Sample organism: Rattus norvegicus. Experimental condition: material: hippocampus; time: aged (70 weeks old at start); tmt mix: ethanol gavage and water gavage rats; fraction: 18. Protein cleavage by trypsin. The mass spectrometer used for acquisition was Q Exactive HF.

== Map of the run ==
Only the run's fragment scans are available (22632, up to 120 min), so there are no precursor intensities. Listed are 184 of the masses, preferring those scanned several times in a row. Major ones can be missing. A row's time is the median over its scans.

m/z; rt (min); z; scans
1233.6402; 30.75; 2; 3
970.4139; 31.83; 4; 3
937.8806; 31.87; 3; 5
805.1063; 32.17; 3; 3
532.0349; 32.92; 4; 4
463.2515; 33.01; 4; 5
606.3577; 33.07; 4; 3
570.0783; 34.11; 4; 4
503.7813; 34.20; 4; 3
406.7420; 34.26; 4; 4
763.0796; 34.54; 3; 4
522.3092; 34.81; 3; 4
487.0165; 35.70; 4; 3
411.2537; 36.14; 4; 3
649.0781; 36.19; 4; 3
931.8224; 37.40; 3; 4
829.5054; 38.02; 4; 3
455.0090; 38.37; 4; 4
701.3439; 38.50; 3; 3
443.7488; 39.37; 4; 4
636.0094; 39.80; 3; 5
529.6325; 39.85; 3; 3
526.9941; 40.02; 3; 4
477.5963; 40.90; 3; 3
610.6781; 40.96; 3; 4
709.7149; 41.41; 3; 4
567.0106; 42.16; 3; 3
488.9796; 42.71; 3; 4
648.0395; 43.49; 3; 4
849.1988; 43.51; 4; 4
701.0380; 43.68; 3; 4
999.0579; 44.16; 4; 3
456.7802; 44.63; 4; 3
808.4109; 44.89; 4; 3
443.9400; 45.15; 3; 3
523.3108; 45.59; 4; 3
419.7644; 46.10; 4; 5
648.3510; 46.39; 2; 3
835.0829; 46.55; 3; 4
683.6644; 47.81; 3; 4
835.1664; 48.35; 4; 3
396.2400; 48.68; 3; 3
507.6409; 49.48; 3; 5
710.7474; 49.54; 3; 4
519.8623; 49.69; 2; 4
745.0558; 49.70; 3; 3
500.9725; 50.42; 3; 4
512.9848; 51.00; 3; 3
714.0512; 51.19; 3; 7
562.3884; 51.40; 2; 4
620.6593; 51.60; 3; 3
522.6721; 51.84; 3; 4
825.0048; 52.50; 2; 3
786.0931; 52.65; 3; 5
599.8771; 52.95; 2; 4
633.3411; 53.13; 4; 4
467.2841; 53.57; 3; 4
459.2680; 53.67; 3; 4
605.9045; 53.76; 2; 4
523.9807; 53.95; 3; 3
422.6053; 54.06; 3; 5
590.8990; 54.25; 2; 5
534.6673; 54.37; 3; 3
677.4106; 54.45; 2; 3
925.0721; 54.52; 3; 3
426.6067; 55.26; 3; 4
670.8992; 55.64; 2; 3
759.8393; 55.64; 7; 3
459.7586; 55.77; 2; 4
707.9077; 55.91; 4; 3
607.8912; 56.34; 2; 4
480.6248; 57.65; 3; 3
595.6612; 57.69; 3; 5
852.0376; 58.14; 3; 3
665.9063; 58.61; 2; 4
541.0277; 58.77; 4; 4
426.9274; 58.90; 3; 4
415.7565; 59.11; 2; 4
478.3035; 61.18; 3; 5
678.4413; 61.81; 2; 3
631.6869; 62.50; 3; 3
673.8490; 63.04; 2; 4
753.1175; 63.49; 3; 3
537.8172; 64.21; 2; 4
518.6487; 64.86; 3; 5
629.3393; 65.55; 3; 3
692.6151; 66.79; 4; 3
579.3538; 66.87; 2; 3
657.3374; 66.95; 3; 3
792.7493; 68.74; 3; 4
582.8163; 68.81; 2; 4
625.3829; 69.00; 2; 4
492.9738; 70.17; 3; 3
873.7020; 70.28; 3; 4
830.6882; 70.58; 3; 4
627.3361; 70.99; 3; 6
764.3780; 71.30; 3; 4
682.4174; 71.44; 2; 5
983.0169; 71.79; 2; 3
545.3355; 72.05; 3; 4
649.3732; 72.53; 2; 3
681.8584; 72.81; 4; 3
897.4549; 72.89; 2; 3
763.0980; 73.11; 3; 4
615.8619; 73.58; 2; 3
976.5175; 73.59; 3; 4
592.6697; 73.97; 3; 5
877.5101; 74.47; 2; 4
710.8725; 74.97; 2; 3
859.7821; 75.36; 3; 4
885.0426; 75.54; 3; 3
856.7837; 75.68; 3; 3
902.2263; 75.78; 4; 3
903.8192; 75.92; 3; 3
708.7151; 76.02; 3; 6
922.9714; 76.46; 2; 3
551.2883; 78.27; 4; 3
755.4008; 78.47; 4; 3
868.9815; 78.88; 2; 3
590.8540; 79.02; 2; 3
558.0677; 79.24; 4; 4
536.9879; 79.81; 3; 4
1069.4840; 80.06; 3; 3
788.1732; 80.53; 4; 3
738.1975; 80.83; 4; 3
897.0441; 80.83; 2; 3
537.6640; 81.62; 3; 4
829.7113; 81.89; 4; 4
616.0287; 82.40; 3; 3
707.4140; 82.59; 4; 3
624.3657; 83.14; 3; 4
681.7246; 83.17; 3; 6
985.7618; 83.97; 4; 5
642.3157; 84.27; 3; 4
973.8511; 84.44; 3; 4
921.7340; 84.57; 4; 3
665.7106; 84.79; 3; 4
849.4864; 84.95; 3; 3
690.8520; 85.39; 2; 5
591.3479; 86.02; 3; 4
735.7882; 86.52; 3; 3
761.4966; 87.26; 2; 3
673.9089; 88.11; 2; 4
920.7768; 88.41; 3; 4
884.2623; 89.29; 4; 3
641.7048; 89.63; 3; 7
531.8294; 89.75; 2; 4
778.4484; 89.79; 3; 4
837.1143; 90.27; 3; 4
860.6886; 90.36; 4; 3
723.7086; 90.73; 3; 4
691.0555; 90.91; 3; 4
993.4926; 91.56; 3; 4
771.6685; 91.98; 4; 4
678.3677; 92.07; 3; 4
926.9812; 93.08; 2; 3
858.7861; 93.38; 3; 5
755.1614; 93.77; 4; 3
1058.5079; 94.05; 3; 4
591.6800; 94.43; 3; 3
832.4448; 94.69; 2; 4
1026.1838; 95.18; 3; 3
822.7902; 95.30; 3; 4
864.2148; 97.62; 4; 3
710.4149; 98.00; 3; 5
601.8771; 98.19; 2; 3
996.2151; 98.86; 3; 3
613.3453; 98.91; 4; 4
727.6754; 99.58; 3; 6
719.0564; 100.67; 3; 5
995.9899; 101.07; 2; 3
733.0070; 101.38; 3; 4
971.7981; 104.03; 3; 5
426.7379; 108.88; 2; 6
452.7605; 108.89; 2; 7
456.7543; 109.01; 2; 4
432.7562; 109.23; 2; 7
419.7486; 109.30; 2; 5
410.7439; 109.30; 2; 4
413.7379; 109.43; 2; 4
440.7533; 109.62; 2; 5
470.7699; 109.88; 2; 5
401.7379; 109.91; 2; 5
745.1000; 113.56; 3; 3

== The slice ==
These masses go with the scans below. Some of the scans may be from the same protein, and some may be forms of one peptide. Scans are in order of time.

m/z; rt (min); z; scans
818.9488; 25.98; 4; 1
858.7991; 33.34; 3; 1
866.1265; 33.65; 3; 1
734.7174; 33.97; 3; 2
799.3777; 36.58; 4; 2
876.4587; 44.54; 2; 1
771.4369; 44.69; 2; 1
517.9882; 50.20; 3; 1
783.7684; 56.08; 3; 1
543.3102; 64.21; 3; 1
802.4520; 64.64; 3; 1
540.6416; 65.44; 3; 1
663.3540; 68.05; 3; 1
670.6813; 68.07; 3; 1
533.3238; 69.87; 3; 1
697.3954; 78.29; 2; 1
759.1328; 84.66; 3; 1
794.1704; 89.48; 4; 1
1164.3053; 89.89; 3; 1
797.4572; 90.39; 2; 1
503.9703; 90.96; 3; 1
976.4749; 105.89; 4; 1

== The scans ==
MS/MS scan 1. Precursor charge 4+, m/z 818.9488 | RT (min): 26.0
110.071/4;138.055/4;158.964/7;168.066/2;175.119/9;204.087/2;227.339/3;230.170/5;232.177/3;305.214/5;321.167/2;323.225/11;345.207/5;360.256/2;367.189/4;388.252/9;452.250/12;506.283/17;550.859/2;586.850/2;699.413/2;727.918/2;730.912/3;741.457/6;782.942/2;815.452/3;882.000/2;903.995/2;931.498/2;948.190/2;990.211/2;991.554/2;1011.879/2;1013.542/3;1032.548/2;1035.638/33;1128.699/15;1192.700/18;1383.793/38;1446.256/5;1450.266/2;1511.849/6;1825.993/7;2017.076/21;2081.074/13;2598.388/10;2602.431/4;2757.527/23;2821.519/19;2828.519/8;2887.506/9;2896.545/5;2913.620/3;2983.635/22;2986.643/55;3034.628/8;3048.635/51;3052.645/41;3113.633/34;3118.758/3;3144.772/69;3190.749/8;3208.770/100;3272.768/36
ID: (+304.21)-M(+15.99)PGGPK(+304.21)PGGGPGM(+15.99)GAPGGHPK(+304.21)PPHR (confidence 90%)
Source protein: Splicing factor proline and glutamine rich (Sfpq, A0ABZ3NND6)
Marked peaks: 175.12: y1, 506.28: y4, 1035.64: y6, 586.85: y7^2, 1383.79: y10, 727.92: y11^2, 1511.85: y12, 2081.07: y19, 2821.52: y24, 452.25: b1, 1192.70: b6, 730.91: b10^2, 2017.08: y19-CH4SO, 2757.53: y24-CH4SO, 1128.70: b6-CH4SO, 1825.99: b15-CH4SO, 3272.77: parent, 741.46: internal-PGGPK(+304.21), 110.07: Imm-H, 305.21: cleaved tag

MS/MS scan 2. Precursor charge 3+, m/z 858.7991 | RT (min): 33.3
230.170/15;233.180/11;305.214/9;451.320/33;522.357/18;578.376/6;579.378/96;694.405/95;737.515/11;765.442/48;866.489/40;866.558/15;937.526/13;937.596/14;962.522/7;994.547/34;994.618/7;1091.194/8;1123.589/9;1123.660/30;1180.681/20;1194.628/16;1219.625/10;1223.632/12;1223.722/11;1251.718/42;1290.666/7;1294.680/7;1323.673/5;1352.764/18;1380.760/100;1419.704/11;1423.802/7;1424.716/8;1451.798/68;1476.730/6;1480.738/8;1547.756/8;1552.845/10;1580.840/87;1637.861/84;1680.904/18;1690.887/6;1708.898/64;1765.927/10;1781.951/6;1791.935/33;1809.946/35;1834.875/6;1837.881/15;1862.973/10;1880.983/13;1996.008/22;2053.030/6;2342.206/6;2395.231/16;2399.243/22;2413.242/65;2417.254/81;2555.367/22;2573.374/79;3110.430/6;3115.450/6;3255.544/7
ID: (+304.21)-K(+304.21)EAGEGAEAEGATADGAK(+304.21) (confidence 99%)
Source protein: Myristoylated alanine-rich C-kinase substrate (Marcks, P30009)
Marked peaks: 451.32: y1, 522.36: y2, 579.38: y3, 694.41: y4, 765.44: y5, 866.49: y6, 937.53: y7, 994.55: y8, 1123.59: y9, 1194.63: y10, 1323.67: y11, 1837.88: y17, 737.52: b1, 866.56: b2, 937.60: b3, 994.62: b4, 1123.66: b5, 1180.68: b6, 1251.72: b7, 1380.76: b8, 1451.80: b9, 1580.84: b10, 1637.86: b11, 1708.90: b12, 1809.95: b13, 1880.98: b14, 1996.01: b15, 2053.03: b16, 1690.89: b12-H2O, 1791.94: b13-H2O, 1862.97: b14-H2O, 1223.72: a7, 1352.76: a8, 1423.80: a9, 1552.85: a10, 1680.90: a12, 1781.95: a13, 305.21: cleaved tag

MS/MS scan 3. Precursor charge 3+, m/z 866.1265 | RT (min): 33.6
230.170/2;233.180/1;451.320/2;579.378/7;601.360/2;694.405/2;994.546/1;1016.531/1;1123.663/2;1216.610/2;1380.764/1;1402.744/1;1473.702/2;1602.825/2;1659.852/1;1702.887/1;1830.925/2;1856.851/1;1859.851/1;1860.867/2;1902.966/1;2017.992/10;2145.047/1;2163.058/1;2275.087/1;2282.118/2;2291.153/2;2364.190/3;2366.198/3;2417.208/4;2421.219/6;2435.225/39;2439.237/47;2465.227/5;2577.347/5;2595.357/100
ID: (+304.21)-K(+304.21)EAGEGAEAEGATADGAK(+304.21) and a sodium ion in place of a proton (+21.982 Da), position not fixed by the fragments (confidence 40%) or other (confidence 60%)
Source protein: Myristoylated alanine-rich C-kinase substrate (Marcks, P30009), if the peptide is right
Marked peaks: 451.32: y1, 579.38: y3, 694.41: y4, 994.55: y8, 1216.61: y10, 1473.70: y13, 1859.85: y17, 1123.66: b5, 1380.76: b8, 1602.83: b10, 1659.85: b11, 1902.97: b14, 2017.99: b15, 1860.87: y17 isotope

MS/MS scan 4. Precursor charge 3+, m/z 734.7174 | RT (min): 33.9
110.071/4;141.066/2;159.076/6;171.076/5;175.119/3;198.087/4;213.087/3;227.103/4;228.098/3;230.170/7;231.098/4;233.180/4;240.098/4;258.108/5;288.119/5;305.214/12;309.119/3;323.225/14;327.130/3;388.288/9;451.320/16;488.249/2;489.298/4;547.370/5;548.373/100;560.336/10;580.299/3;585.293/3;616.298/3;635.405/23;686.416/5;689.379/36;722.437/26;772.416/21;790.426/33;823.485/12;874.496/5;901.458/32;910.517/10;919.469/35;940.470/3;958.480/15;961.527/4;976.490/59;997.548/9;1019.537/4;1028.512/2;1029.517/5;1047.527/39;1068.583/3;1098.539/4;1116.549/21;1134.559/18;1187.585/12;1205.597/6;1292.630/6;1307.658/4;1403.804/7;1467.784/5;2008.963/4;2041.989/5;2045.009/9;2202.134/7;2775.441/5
ID: (+304.21)-PSAETEGASASSTSSPK(+304.21) (confidence 98%)
Source protein: Myristoylated alanine-rich C-kinase substrate (Marcks, P30009)
Marked peaks: 451.32: y1, 548.37: y2, 635.41: y3, 722.44: y4, 823.49: y5, 910.52: y6, 997.55: y7, 1068.58: y8, 489.30: b2, 560.34: b3, 689.38: b4, 790.43: b5, 919.47: b6, 976.49: b7, 1047.53: b8, 1134.56: b9, 1205.60: b10, 1292.63: b11, 772.42: b5-H2O, 901.46: b6-H2O, 958.48: b7-H2O, 1029.52: b8-H2O, 1116.55: b9-H2O, 1187.59: b10-H2O, 1019.54: a8, 2202.13: parent, 141.07: internal-SA-H2O, 159.08: internal-SA, 213.09: internal-ET-H2O, 231.10: internal-ET, 240.10: internal-EGA-H2O, 258.11: internal-EGA, 288.12: internal-SAE, 305.21: cleaved tag

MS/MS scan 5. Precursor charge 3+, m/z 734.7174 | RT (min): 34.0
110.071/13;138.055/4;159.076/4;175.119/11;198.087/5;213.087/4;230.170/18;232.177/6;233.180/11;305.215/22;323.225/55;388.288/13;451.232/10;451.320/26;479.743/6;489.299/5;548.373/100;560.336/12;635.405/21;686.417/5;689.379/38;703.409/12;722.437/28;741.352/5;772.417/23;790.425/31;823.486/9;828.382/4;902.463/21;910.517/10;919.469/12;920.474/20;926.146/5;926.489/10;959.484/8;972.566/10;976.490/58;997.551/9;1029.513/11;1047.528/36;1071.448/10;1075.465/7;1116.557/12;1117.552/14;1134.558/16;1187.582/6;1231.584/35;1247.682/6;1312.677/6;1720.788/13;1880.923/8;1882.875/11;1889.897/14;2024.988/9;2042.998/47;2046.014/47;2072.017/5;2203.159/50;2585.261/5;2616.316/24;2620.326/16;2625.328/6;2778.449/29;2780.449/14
Same precursor as scan 4 and at about the same time. Recurring here: scan 4's b9, y1, y2, y3, y4, y5, y6 and y7.
ID: (+304.21)-PSAETEGASASSTSSPK(+304.21) (confidence 99%)
Source protein: Myristoylated alanine-rich C-kinase substrate (Marcks, P30009)
Marked peaks: 451.32: y1, 548.37: y2, 635.41: y3, 722.44: y4, 823.49: y5, 910.52: y6, 997.55: y7, 489.30: b2, 560.34: b3, 689.38: b4, 790.43: b5, 919.47: b6, 976.49: b7, 1047.53: b8, 1134.56: b9, 772.42: b5-H2O, 1029.51: b8-H2O, 1116.56: b9-H2O, 1187.58: b10-H2O, 159.08: internal-SA, 305.22: cleaved tag, 1117.55: b9-H2O isotope

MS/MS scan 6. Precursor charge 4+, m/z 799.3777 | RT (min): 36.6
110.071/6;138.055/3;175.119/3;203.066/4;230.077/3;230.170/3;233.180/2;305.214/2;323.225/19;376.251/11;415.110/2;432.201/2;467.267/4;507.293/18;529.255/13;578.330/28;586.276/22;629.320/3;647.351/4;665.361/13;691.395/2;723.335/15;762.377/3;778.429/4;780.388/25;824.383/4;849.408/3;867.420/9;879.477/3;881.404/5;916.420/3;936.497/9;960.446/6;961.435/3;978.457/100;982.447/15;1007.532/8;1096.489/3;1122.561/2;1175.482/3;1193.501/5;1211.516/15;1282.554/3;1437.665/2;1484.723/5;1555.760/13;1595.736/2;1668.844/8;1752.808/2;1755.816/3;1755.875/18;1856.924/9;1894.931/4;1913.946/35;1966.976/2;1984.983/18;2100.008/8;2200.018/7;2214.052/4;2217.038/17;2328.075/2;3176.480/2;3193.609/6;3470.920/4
ID: unknown

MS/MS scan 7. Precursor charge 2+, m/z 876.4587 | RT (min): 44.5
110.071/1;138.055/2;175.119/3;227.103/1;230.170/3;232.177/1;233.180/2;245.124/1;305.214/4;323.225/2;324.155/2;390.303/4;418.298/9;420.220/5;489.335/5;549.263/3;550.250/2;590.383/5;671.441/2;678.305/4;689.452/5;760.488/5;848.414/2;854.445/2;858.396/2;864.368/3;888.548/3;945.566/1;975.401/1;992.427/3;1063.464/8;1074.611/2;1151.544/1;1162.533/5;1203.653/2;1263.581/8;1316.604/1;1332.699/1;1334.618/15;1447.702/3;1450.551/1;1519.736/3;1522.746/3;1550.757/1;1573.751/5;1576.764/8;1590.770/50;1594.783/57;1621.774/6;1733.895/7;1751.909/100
ID: (+304.21)-LATVAQGEEESASR (confidence 99%)
Source protein: GRIP and coiled-coil domain-containing protein 2 (Gcc2, D3ZZL9)
Marked peaks: 175.12: y1, 420.22: y4, 549.26: y5, 678.31: y6, 864.37: y8, 992.43: y9, 1063.46: y10, 1162.53: y11, 1263.58: y12, 1334.62: y13, 418.30: b1, 489.34: b2, 590.38: b3, 689.45: b4, 760.49: b5, 888.55: b6, 945.57: b7, 1074.61: b8, 1203.65: b9, 1332.70: b10, 245.12: y2-NH3, 975.40: y9-NH3, 1316.60: y13-H2O, 671.44: b4-H2O, 390.30: a1, 1751.91: parent, 305.21: cleaved tag

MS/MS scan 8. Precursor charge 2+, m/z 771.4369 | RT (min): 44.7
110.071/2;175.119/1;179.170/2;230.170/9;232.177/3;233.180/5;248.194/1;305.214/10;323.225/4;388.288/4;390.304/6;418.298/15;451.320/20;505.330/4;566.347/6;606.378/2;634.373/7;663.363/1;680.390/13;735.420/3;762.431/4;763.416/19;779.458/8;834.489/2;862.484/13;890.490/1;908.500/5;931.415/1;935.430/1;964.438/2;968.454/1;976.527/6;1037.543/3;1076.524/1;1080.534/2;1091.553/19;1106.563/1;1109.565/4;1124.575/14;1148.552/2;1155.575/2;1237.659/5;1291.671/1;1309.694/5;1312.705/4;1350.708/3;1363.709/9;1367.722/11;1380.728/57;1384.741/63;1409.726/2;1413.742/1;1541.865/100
ID: (+304.21)-LSEEVNDK(+304.21) (confidence 99%)
Source protein: E3 UFM1-protein ligase 1 (Ufl1, B2GV24)
Marked peaks: 451.32: y1, 566.35: y2, 680.39: y3, 779.46: y4, 908.50: y5, 1037.54: y6, 1124.58: y7, 418.30: b1, 505.33: b2, 634.37: b3, 763.42: b4, 862.48: b5, 976.53: b6, 1091.55: b7, 663.36: y3-NH3, 890.49: y5-H2O, 1106.56: y7-H2O, 390.30: a1, 606.38: a3, 735.42: a4, 834.49: a5, 762.43: parent-H2O^2, 1541.87: parent, 305.21: cleaved tag

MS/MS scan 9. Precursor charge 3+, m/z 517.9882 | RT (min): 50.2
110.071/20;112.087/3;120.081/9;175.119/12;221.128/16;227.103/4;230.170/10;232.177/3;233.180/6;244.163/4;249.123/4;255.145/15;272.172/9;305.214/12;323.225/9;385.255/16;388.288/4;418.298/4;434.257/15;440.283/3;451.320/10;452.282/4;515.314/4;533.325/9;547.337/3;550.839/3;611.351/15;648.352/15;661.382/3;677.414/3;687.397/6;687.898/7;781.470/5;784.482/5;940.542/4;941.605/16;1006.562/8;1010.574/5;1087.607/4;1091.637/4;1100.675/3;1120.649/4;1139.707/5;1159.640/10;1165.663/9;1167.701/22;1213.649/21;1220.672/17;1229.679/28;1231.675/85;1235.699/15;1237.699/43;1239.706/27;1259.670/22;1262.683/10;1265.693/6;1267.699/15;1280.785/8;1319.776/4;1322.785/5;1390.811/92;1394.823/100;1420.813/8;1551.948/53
ID: (+304.21)-FGK(+304.21)PELPR (confidence 90%)
Source protein: Cyclin-G-associated kinase (Gak, P97874)
Marked peaks: 175.12: y1, 272.17: y2, 385.26: y3, 611.35: y5, 1100.68: y7, 550.84: y7^2, 452.28: b1, 941.61: b3, 1167.70: b5, 1280.79: b6, 255.15: y2-NH3, 1139.71: a5, 1551.95: parent, 112.09: Imm-R-NH3, 120.08: Imm-F, 305.21: cleaved tag

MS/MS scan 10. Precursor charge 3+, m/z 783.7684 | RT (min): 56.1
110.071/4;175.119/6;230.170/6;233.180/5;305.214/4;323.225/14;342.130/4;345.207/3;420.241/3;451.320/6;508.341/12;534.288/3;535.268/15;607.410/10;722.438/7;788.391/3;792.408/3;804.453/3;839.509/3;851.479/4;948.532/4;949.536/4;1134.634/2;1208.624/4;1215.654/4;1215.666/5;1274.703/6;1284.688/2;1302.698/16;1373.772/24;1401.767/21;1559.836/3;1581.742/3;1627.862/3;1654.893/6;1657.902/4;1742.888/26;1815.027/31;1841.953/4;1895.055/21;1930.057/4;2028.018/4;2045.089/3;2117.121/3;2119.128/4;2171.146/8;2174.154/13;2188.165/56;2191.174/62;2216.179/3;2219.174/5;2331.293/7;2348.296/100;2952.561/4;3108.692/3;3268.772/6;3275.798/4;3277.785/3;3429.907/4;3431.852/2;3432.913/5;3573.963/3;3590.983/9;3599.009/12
ID: (+304.21)-N(+0.98)DIRPLSNSVPEDVGK(+304.21) (confidence 99%)
Source protein: Small glutamine-rich tetratricopeptide repeat-containing protein beta (Sgtb, Q80W98)
Marked peaks: 451.32: y1, 508.34: y2, 607.41: y3, 722.44: y4, 851.48: y5, 948.53: y6, 1134.63: y8, 1815.03: y14, 1930.06: y15, 420.24: b1, 535.27: b2, 804.45: b4, 1215.67: b8, 1302.70: b9, 1401.77: b10, 1627.86: b12, 1742.89: b13, 1841.95: b14, 1284.69: b9-H2O, 1274.70: a9, 1373.77: a10, 342.13: internal-PED, 305.21: cleaved tag, 949.54: y6 isotope

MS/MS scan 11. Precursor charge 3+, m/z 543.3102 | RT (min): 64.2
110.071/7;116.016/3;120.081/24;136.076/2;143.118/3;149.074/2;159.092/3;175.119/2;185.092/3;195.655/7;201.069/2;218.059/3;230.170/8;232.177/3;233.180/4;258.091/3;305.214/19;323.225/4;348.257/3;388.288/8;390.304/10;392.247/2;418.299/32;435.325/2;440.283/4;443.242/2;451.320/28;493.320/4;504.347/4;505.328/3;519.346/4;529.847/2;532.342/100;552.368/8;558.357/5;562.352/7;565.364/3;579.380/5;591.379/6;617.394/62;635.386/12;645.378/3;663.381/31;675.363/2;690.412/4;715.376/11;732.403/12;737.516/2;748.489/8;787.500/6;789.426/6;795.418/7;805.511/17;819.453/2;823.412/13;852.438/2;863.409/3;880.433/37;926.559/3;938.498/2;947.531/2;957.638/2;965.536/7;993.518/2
ID: (+304.21)-INMC(+57.02)GLT(-18.01)TK(+304.21) (confidence 90%)
Source protein: Aspartate aminotransferase, cytoplasmic (Got1, P13221)
Marked peaks: 451.32: y1, 552.37: y2, 748.49: y4, 805.51: y5, 965.54: y6, 418.30: b1, 532.34: b2, 663.38: b3, 823.41: b4, 880.43: b5, 993.52: b6, 617.39: y3-H2O, 787.50: y5-H2O, 947.53: y6-H2O, 645.38: b3-H2O, 863.41: b5-NH3, 390.30: a1, 504.35: a2, 635.39: a3, 795.42: a4, 852.44: a5, 185.09: internal-T(-18.01)T, 218.06: internal-C(+57.02)G, 305.21: cleaved tag

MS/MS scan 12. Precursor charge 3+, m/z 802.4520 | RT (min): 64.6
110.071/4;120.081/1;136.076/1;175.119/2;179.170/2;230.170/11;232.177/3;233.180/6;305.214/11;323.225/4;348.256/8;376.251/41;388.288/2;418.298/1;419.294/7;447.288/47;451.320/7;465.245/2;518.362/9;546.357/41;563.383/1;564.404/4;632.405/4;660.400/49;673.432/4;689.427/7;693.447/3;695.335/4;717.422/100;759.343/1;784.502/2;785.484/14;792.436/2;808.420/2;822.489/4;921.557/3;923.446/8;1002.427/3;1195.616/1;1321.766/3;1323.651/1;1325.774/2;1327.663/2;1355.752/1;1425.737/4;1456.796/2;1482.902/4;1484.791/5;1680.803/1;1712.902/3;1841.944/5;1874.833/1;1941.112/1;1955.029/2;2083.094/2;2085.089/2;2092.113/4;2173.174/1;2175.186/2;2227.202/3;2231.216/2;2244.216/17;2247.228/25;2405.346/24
ID: (+304.21)-C(+57.02)TELDK(+304.21)EVEELK(+304.21) (confidence 90%)
Source protein: GRIP and coiled-coil domain-containing protein 2 (Gcc2, D3ZZL9)
Marked peaks: 451.32: y1, 564.40: y2, 693.45: y3, 822.49: y4, 921.56: y5, 1482.90: y7, 1941.11: y11, 465.25: b1, 695.34: b3, 808.42: b4, 923.45: b5, 1355.75: b6, 1484.79: b7, 792.44: b8^2, 1712.90: b9, 1841.94: b10, 1955.03: b11, 1456.80: a7, 2405.35: parent, 305.21: cleaved tag

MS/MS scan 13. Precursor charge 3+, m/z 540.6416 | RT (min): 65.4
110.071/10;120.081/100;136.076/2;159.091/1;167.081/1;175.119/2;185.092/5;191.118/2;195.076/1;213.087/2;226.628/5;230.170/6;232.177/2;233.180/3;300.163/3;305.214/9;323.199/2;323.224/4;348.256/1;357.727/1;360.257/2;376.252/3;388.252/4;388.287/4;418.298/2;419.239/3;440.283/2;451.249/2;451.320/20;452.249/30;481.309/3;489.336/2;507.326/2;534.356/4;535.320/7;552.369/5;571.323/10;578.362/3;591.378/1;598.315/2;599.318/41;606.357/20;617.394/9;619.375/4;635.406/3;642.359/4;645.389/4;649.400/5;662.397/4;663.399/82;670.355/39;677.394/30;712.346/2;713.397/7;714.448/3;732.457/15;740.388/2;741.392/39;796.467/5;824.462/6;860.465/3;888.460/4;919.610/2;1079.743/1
ID: (+304.21)-M(+15.99)FAAFPT(-18.01)TK(+304.21) (confidence 75%) or (+304.21)-M(+15.99)FAAFPTT(-18.01)K(+304.21) (confidence 15%)
Source protein: Hemoglobin subunit alpha-1/2 (Hba1, P01946) (or a close relative)
Marked peaks (top candidate): 451.32: y1, 552.37: y2, 635.41: y3, 732.46: y4, 452.25: b1, 599.32: b2, 670.36: b3, 741.39: b4, 888.46: b5, 534.36: y2-H2O, 617.39: y3-H2O, 714.45: y4-H2O, 357.73: y4-H2O^2, 535.32: b2-CH4SO, 606.36: b3-CH4SO, 677.39: b4-CH4SO, 824.46: b5-CH4SO, 571.32: a2, 642.36: a3, 713.40: a4, 860.47: a5, 167.08: internal-T(-18.01)T-H2O, 185.09: internal-T(-18.01)T, 120.08: Imm-F, 305.21: cleaved tag

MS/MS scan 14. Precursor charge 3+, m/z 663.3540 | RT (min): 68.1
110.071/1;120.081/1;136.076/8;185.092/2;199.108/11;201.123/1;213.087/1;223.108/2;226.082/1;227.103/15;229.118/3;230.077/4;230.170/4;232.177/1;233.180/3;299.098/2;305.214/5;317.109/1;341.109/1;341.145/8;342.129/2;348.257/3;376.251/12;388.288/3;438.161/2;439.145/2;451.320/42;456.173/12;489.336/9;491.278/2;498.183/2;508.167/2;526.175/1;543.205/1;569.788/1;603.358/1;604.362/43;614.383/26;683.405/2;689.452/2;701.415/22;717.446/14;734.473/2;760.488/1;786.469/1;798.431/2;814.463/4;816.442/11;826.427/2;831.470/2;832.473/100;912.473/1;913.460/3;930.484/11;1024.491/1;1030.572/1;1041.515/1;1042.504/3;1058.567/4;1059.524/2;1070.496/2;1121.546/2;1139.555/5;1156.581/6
ID: (+304.21)-ALDLDPENDSYK(+304.21) (confidence 99%)
Source protein: Small glutamine-rich tetratricopeptide repeat-containing protein beta (Sgtb, Q80W98)
Marked peaks: 451.32: y1, 614.38: y2, 701.42: y3, 816.44: y4, 930.48: y5, 1059.52: y6, 1156.58: y7, 376.25: b1, 489.34: b2, 604.36: b3, 717.45: b4, 832.47: b5, 1058.57: b7, 683.41: y3-H2O, 798.43: y4-H2O, 912.47: y5-H2O, 913.46: y5-NH3, 1041.52: y6-H2O, 1042.50: y6-NH3, 1139.56: y7-NH3, 569.79: y7-H2O^2, 814.46: b5-H2O, 348.26: a1, 689.45: a4, 1030.57: a7, 185.09: internal-DP-CO, 199.11: internal-PE-CO, 201.12: internal-LD-CO, 213.09: internal-DP, 227.10: internal-PE, 229.12: internal-LD, 230.08: internal-ND, 299.10: internal-NDS-H2O, 317.11: internal-NDS, 341.15: internal-PEN, 342.13: internal-DPE, 456.17: internal-DPEN, 543.21: internal-PENDS, 136.08: Imm-Y, 305.21: cleaved tag

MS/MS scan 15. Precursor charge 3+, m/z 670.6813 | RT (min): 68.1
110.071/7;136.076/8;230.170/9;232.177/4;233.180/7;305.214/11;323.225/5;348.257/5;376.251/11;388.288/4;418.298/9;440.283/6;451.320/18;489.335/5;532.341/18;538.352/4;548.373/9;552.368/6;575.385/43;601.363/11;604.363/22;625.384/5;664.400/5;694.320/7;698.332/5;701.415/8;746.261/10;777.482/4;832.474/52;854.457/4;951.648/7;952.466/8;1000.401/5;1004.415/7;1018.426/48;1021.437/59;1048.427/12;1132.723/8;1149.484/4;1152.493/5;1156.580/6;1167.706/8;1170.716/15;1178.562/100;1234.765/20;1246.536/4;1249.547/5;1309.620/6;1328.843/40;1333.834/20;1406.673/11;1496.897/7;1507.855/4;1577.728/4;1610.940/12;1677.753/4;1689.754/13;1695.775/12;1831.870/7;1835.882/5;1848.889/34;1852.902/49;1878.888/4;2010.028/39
Relative to scan 14, this peptide measures about 21.98 Da heavier. The peaks in common include that scan's b1, b2, b3, b5, y1 and y3. Shifted by that mass: scan 14's y5 to 952.47, y7 to 1178.56.
ID: (+304.21)-ALDLDPENDSYK(+304.21) and a sodium ion in place of a proton (+21.982 Da), position not fixed by the fragments (confidence 90%)
Source protein: Small glutamine-rich tetratricopeptide repeat-containing protein beta (Sgtb, Q80W98)
Marked peaks: 451.32: y1, 701.42: y3, 952.47: y5, 1178.56: y7, 1406.67: y9, 376.25: b1, 489.34: b2, 604.36: b3, 832.47: b5, 1309.62: b9, 348.26: a1, 2010.03: parent, 136.08: Imm-Y, 305.21: cleaved tag

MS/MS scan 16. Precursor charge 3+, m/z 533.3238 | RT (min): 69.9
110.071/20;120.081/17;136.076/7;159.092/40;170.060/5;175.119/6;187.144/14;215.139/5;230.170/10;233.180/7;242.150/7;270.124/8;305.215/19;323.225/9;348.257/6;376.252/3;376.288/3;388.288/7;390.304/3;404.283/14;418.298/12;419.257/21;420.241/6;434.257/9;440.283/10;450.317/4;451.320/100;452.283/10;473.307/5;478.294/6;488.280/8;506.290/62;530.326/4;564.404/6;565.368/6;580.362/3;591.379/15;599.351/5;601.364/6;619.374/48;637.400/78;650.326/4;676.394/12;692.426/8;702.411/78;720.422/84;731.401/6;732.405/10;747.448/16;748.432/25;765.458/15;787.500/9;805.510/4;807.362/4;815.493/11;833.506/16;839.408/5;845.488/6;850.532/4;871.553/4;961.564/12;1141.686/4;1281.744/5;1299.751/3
ID: (+304.21)-NSLTLQWK(+304.21) (confidence 99%)
Source protein: Fibronectin type III domain containing 3a (Fndc3a, A0A8I6AXU9)
Marked peaks: 451.32: y1, 637.40: y2, 765.46: y3, 419.26: b1, 506.29: b2, 619.37: b3, 720.42: b4, 833.51: b5, 961.56: b6, 747.45: y3-H2O, 748.43: y3-NH3, 488.28: b2-H2O, 601.36: b3-H2O, 702.41: b4-H2O, 815.49: b5-H2O, 478.29: a2, 591.38: a3, 692.43: a4, 805.51: a5, 187.14: internal-LT-CO, 215.14: internal-LT, 242.15: internal-LQ, 159.09: Imm-W, 305.22: cleaved tag

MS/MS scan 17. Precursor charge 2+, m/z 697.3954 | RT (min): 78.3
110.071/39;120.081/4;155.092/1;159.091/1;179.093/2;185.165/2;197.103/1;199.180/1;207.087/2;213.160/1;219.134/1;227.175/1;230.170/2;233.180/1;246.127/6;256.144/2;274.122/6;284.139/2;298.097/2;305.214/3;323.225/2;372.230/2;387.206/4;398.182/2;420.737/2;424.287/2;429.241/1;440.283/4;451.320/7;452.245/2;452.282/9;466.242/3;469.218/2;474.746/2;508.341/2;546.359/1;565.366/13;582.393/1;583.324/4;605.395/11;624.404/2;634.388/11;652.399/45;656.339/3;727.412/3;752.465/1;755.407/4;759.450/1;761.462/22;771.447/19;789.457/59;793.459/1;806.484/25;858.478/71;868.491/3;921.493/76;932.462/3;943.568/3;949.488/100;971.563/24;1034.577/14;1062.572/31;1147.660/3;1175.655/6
ID: (+304.21)-FLSHC(+57.02)LLVT (confidence 99%)
Source protein: Hemoglobin subunit alpha-1/2 (Hba1, P01946) (or a close relative)
Marked peaks: 219.13: y2, 452.28: b1, 565.37: b2, 652.40: b3, 789.46: b4, 949.49: b5, 1062.57: b6, 1175.66: b7, 634.39: b3-H2O, 771.45: b4-H2O, 466.24: b5-H2O^2, 424.29: a1, 624.40: a3, 761.46: a4, 921.49: a5, 1034.58: a6, 1147.66: a7, 185.17: internal-LV-CO, 199.18: internal-LL-CO, 213.16: internal-LV, 227.18: internal-LL, 246.13: internal-C(+57.02)L-CO, 274.12: internal-C(+57.02)L, 298.10: internal-HC(+57.02), 387.21: internal-C(+57.02)LL, 110.07: Imm-H, 120.08: Imm-F, 305.21: cleaved tag

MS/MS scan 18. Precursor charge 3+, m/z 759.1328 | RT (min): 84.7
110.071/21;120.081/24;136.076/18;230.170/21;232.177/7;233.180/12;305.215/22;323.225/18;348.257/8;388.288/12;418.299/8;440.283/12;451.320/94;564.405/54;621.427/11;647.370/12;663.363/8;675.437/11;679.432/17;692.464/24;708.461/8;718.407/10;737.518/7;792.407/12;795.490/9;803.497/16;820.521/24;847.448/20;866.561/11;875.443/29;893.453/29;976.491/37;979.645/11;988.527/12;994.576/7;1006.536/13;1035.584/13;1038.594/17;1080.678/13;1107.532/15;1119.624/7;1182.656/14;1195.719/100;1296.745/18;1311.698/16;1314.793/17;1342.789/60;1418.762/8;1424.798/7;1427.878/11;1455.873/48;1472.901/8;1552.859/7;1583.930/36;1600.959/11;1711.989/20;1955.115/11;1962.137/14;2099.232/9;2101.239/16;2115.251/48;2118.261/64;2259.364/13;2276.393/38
ID: (+304.21)-K(+304.21)ELTDFLQQLK(+304.21) (confidence 99%)
Source protein: RING-type E3 ubiquitin transferase (Dzip3, D4A1V8)
Marked peaks: 451.32: y1, 564.41: y2, 692.46: y3, 820.52: y4, 1296.75: y8, 737.52: b1, 866.56: b2, 979.65: b3, 1195.72: b5, 1342.79: b6, 1455.87: b7, 1583.93: b8, 1711.99: b9, 675.44: y3-NH3, 803.50: y4-NH3, 1314.79: a6, 1427.88: a7, 120.08: Imm-F, 305.22: cleaved tag

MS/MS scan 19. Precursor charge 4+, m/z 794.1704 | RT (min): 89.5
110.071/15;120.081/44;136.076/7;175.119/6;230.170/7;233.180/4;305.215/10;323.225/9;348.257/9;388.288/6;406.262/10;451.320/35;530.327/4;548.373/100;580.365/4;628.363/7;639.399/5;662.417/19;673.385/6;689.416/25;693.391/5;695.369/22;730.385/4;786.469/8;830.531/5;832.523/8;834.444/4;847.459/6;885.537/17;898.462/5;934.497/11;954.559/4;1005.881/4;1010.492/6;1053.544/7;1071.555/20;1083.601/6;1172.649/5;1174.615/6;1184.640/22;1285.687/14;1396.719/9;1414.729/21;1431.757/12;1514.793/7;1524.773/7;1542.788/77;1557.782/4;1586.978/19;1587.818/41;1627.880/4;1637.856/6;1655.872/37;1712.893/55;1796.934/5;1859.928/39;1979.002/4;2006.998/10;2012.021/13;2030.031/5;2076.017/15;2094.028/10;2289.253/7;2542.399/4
ID: (+304.21)-TPGTWSHITEQIGM(+15.99)FSFTGLNPK(+304.21) (confidence 99%)
Source protein: Aspartate aminotransferase, cytoplasmic (Got1, P13221)
Marked peaks: 451.32: y1, 548.37: y2, 662.42: y3, 832.52: y5, 406.26: b1, 847.46: b5, 934.50: b6, 1071.56: b7, 1184.64: b8, 1285.69: b9, 1414.73: b10, 1542.79: b11, 1655.87: b12, 1712.89: b13, 1859.93: b14, 2007.00: b15, 2094.03: b16, 1053.54: b7-H2O, 1396.72: b10-H2O, 1524.77: b11-H2O, 1637.86: b12-H2O, 2030.03: b16-CH4SO, 2076.02: b16-H2O, 1514.79: a11, 1627.88: a12, 1979.00: a15, 110.07: Imm-H, 120.08: Imm-F, 305.22: cleaved tag

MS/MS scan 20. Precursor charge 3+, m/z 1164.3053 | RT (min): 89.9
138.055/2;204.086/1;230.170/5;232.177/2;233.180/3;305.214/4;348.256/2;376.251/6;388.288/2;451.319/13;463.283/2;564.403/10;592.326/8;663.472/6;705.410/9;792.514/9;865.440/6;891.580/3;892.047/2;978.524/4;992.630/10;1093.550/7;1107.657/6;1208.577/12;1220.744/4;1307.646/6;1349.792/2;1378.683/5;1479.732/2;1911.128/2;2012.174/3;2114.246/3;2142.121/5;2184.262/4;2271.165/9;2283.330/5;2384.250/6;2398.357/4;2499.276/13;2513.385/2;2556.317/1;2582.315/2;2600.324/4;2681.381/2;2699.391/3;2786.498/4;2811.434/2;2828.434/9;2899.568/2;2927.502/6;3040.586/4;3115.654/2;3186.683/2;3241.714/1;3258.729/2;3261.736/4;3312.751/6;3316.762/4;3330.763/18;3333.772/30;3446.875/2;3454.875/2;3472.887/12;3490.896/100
ID: (+304.21)-ASEIC(+57.02)LDDVATTEK(+304.21)ELDTVEVLK(+304.21) (confidence 99%)
Source protein: Nischarin (Nisch, Q4G017)
Marked peaks: 451.32: y1, 564.40: y2, 663.47: y3, 792.51: y4, 891.58: y5, 992.63: y6, 1107.66: y7, 1220.74: y8, 1349.79: y9, 1911.13: y11, 2012.17: y12, 2184.26: y14, 2283.33: y15, 2398.36: y16, 2513.39: y17, 2786.50: y19, 2899.57: y20, 3115.65: y22, 376.25: b1, 463.28: b2, 592.33: b3, 705.41: b4, 865.44: b5, 978.52: b6, 1093.55: b7, 1208.58: b8, 1307.65: b9, 1378.68: b10, 1479.73: b11, 2142.12: b14, 2271.17: b15, 2384.25: b16, 2499.28: b17, 2600.32: b18, 2699.39: b19, 2828.43: b20, 2927.50: b21, 3040.59: b22, 2582.32: b18-H2O, 2681.38: b19-H2O, 348.26: a1, 3490.90: parent, 305.21: cleaved tag

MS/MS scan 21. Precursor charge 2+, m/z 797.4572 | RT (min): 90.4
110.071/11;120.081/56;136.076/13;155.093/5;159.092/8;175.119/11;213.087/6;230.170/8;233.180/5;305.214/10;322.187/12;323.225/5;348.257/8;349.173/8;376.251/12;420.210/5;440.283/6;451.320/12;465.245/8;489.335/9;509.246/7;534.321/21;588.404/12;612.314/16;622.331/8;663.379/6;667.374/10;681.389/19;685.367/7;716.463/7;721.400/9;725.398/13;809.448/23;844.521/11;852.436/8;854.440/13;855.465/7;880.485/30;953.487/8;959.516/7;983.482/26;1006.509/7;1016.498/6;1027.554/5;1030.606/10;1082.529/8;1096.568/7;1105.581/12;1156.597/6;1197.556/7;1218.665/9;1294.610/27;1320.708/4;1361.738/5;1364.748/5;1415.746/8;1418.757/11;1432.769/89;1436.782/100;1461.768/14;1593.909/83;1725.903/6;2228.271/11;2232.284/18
ID: (+304.21)-ALVQQWLEFR (confidence 99%)
Source protein: Eukaryotic translation elongation factor 1 epsilon 1 (Eef1e1, A0A8I6A4G8)
Marked peaks: 175.12: y1, 322.19: y2, 1006.51: y7, 1105.58: y8, 1218.67: y9, 376.25: b1, 489.34: b2, 588.40: b3, 716.46: b4, 844.52: b5, 1030.61: b6, 348.26: a1, 1593.91: parent, 120.08: Imm-F, 159.09: Imm-W, 305.21: cleaved tag
Another precursor seems to contribute: (+304.21)-C(+57.02)FIEEIPDETMVIGNYR [z=3] - 509.25: y4, 612.31: b2, 622.33: y5, 721.40: y6, 725.40: b3, 852.44: y7, 854.44: b4, 953.49: y8, 983.48: b5, 1082.53: y9, 1096.57: b6, 1197.56: y10, 1294.61: y11

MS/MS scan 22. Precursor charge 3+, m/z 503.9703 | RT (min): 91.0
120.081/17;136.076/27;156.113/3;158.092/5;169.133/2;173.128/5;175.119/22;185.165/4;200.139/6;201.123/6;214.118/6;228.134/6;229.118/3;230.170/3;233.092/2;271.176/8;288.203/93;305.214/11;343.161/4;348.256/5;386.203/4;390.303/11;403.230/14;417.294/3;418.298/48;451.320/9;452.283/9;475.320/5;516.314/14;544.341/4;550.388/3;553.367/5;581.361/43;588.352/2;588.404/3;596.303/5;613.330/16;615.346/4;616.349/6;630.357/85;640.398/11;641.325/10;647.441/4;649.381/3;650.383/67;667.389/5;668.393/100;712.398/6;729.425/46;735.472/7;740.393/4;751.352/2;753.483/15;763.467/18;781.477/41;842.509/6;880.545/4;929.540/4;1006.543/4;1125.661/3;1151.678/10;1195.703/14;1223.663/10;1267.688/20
ID: (+304.21)-LYSLVNLDLR (confidence 99%)
Source protein: Nischarin (Nisch, Q4G017)
Marked peaks: 175.12: y1, 288.20: y2, 403.23: y3, 516.31: y4, 630.36: y5, 729.43: y6, 842.51: y7, 929.54: y8, 418.30: b1, 581.36: b2, 668.39: b3, 781.48: b4, 880.55: b5, 158.09: y1-NH3, 271.18: y2-NH3, 386.20: y3-NH3, 613.33: y5-NH3, 712.40: y6-NH3, 650.38: b3-H2O, 763.47: b4-H2O, 390.30: a1, 553.37: a2, 640.40: a3, 753.48: a4, 173.13: internal-SL-CO, 200.14: internal-NL-CO, 201.12: internal-SL, 214.12: internal-VN, 228.13: internal-NL, 229.12: internal-LD, 343.16: internal-NLD, 136.08: Imm-Y, 305.21: cleaved tag

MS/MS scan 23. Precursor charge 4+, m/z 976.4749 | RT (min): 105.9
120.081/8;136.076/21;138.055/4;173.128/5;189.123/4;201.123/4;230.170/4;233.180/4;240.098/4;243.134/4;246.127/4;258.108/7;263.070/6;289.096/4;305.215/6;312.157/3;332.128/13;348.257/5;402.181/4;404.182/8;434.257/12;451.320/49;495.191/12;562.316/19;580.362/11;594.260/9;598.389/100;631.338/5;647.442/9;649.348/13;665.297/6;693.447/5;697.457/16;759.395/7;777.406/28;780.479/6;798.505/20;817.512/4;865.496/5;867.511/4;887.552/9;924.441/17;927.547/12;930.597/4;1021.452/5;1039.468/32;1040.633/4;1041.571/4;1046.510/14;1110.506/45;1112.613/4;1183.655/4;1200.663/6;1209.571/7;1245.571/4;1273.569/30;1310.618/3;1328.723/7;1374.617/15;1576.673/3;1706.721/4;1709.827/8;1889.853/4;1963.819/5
ID: (+304.21)-EQSQM(+15.99)DAYTSDEQESLEVAIQC(+57.02)LETVFK(+304.21) (confidence 99%)
Source protein: Small glutamine-rich tetratricopeptide repeat-containing protein beta (Sgtb, Q80W98)
Marked peaks: 451.32: y1, 598.39: y2, 697.46: y3, 798.51: y4, 927.55: y5, 1040.63: y6, 1200.66: y7, 1328.72: y8, 434.26: b1, 562.32: b2, 649.35: b3, 777.41: b4, 924.44: b5, 1039.47: b6, 1110.51: b7, 1273.57: b8, 1374.62: b9, 1576.67: b11, 631.34: b3-H2O, 759.40: b4-H2O, 1021.45: b6-H2O, 1046.51: b7-CH4SO, 1209.57: b8-CH4SO, 1310.62: b9-CH4SO, 1245.57: a8, 173.13: internal-SL-CO, 201.12: internal-SL, 240.10: internal-EQ-H2O, 243.13: internal-LE, 258.11: internal-EQ, 263.07: internal-M(+15.99)D, 289.10: internal-QC(+57.02), 402.18: internal-IQC(+57.02), 120.08: Imm-F, 136.08: Imm-Y, 305.22: cleaved tag

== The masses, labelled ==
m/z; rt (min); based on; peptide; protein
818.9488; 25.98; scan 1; (+304.21)-M(+15.99)PGGPK(+304.21)PGGGPGM(+15.99)GAPGGHPK(+304.21)PPHR; Sfpq
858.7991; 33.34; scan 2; (+304.21)-K(+304.21)EAGEGAEAEGATADGAK(+304.21); Marcks
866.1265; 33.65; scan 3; (+304.21)-K(+304.21)EAGEGAEAEGATADGAK(+304.21), carrying a sodium ion in place of a proton (+21.982 Da) at an undetermined site (only a guess); Marcks, if the peptide is right
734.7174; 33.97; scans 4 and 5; (+304.21)-PSAETEGASASSTSSPK(+304.21); Marcks
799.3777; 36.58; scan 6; no label; -
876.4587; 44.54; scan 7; (+304.21)-LATVAQGEEESASR; Gcc2
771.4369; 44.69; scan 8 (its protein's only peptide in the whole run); (+304.21)-LSEEVNDK(+304.21); Ufl1 (rests on one peptide)
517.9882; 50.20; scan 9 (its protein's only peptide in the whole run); (+304.21)-FGK(+304.21)PELPR; Gak (rests on one peptide)
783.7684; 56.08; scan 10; (+304.21)-N(+0.98)DIRPLSNSVPEDVGK(+304.21); Sgtb
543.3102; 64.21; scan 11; (+304.21)-INMC(+57.02)GLT(-18.01)TK(+304.21); Got1
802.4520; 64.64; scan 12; (+304.21)-C(+57.02)TELDK(+304.21)EVEELK(+304.21); Gcc2
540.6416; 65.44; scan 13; (+304.21)-M(+15.99)FAAFPT(-18.01)TK(+304.21) (site uncertain); Hba1 (or a close relative)
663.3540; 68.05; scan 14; (+304.21)-ALDLDPENDSYK(+304.21); Sgtb
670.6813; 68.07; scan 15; (+304.21)-ALDLDPENDSYK(+304.21) with a sodium ion in place of a proton (+21.982 Da) (unlocalised); Sgtb
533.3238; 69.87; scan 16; (+304.21)-NSLTLQWK(+304.21); Fndc3a
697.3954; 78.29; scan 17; (+304.21)-FLSHC(+57.02)LLVT; Hba1 (or a close relative)
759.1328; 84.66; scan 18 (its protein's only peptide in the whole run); (+304.21)-K(+304.21)ELTDFLQQLK(+304.21); Dzip3 (rests on one peptide)
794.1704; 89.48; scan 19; (+304.21)-TPGTWSHITEQIGM(+15.99)FSFTGLNPK(+304.21); Got1
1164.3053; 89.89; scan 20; (+304.21)-ASEIC(+57.02)LDDVATTEK(+304.21)ELDTVEVLK(+304.21); Nisch
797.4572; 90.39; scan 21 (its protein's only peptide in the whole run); (+304.21)-ALVQQWLEFR; Eef1e1 (rests on one peptide)
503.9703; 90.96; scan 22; (+304.21)-LYSLVNLDLR; Nisch
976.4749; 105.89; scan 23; (+304.21)-EQSQM(+15.99)DAYTSDEQESLEVAIQC(+57.02)LETVFK(+304.21); Sgtb

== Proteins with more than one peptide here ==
- Scans 2, 4 and 5: 2 peptides of Myristoylated alanine-rich C-kinase substrate (Marcks, P30009). These scans cover residues 114-130 and 169-186 of its 309 residues. Scan 3 may belong here too.
- Scans 7 and 12: 2 peptides of GRIP and coiled-coil domain-containing protein 2 (Gcc2, D3ZZL9). These scans cover residues 47-58 and 1651-1664 of its 1679 residues.
- Scans 10, 14, 15 and 23: 3 peptides of Small glutamine-rich tetratricopeptide repeat-containing protein beta (Sgtb, Q80W98). These scans cover residues 17-44, 69-84 and 179-190 of its 304 residues.
- Scans 11 and 19: 2 peptides of Aspartate aminotransferase, cytoplasmic (Got1, P13221). These scans cover residues 347-369 and 388-396 of its 413 residues.
- Scans 13 and 17: 2 peptides of Hemoglobin subunit alpha-1/2 (Hba1, P01946). These scans cover residues 33-41 and 101-109 of its 142 residues.
- Scans 20 and 22: 2 peptides of Nischarin (Nisch, Q4G017). These scans cover residues 377-386 and 433-455 of its 1502 residues.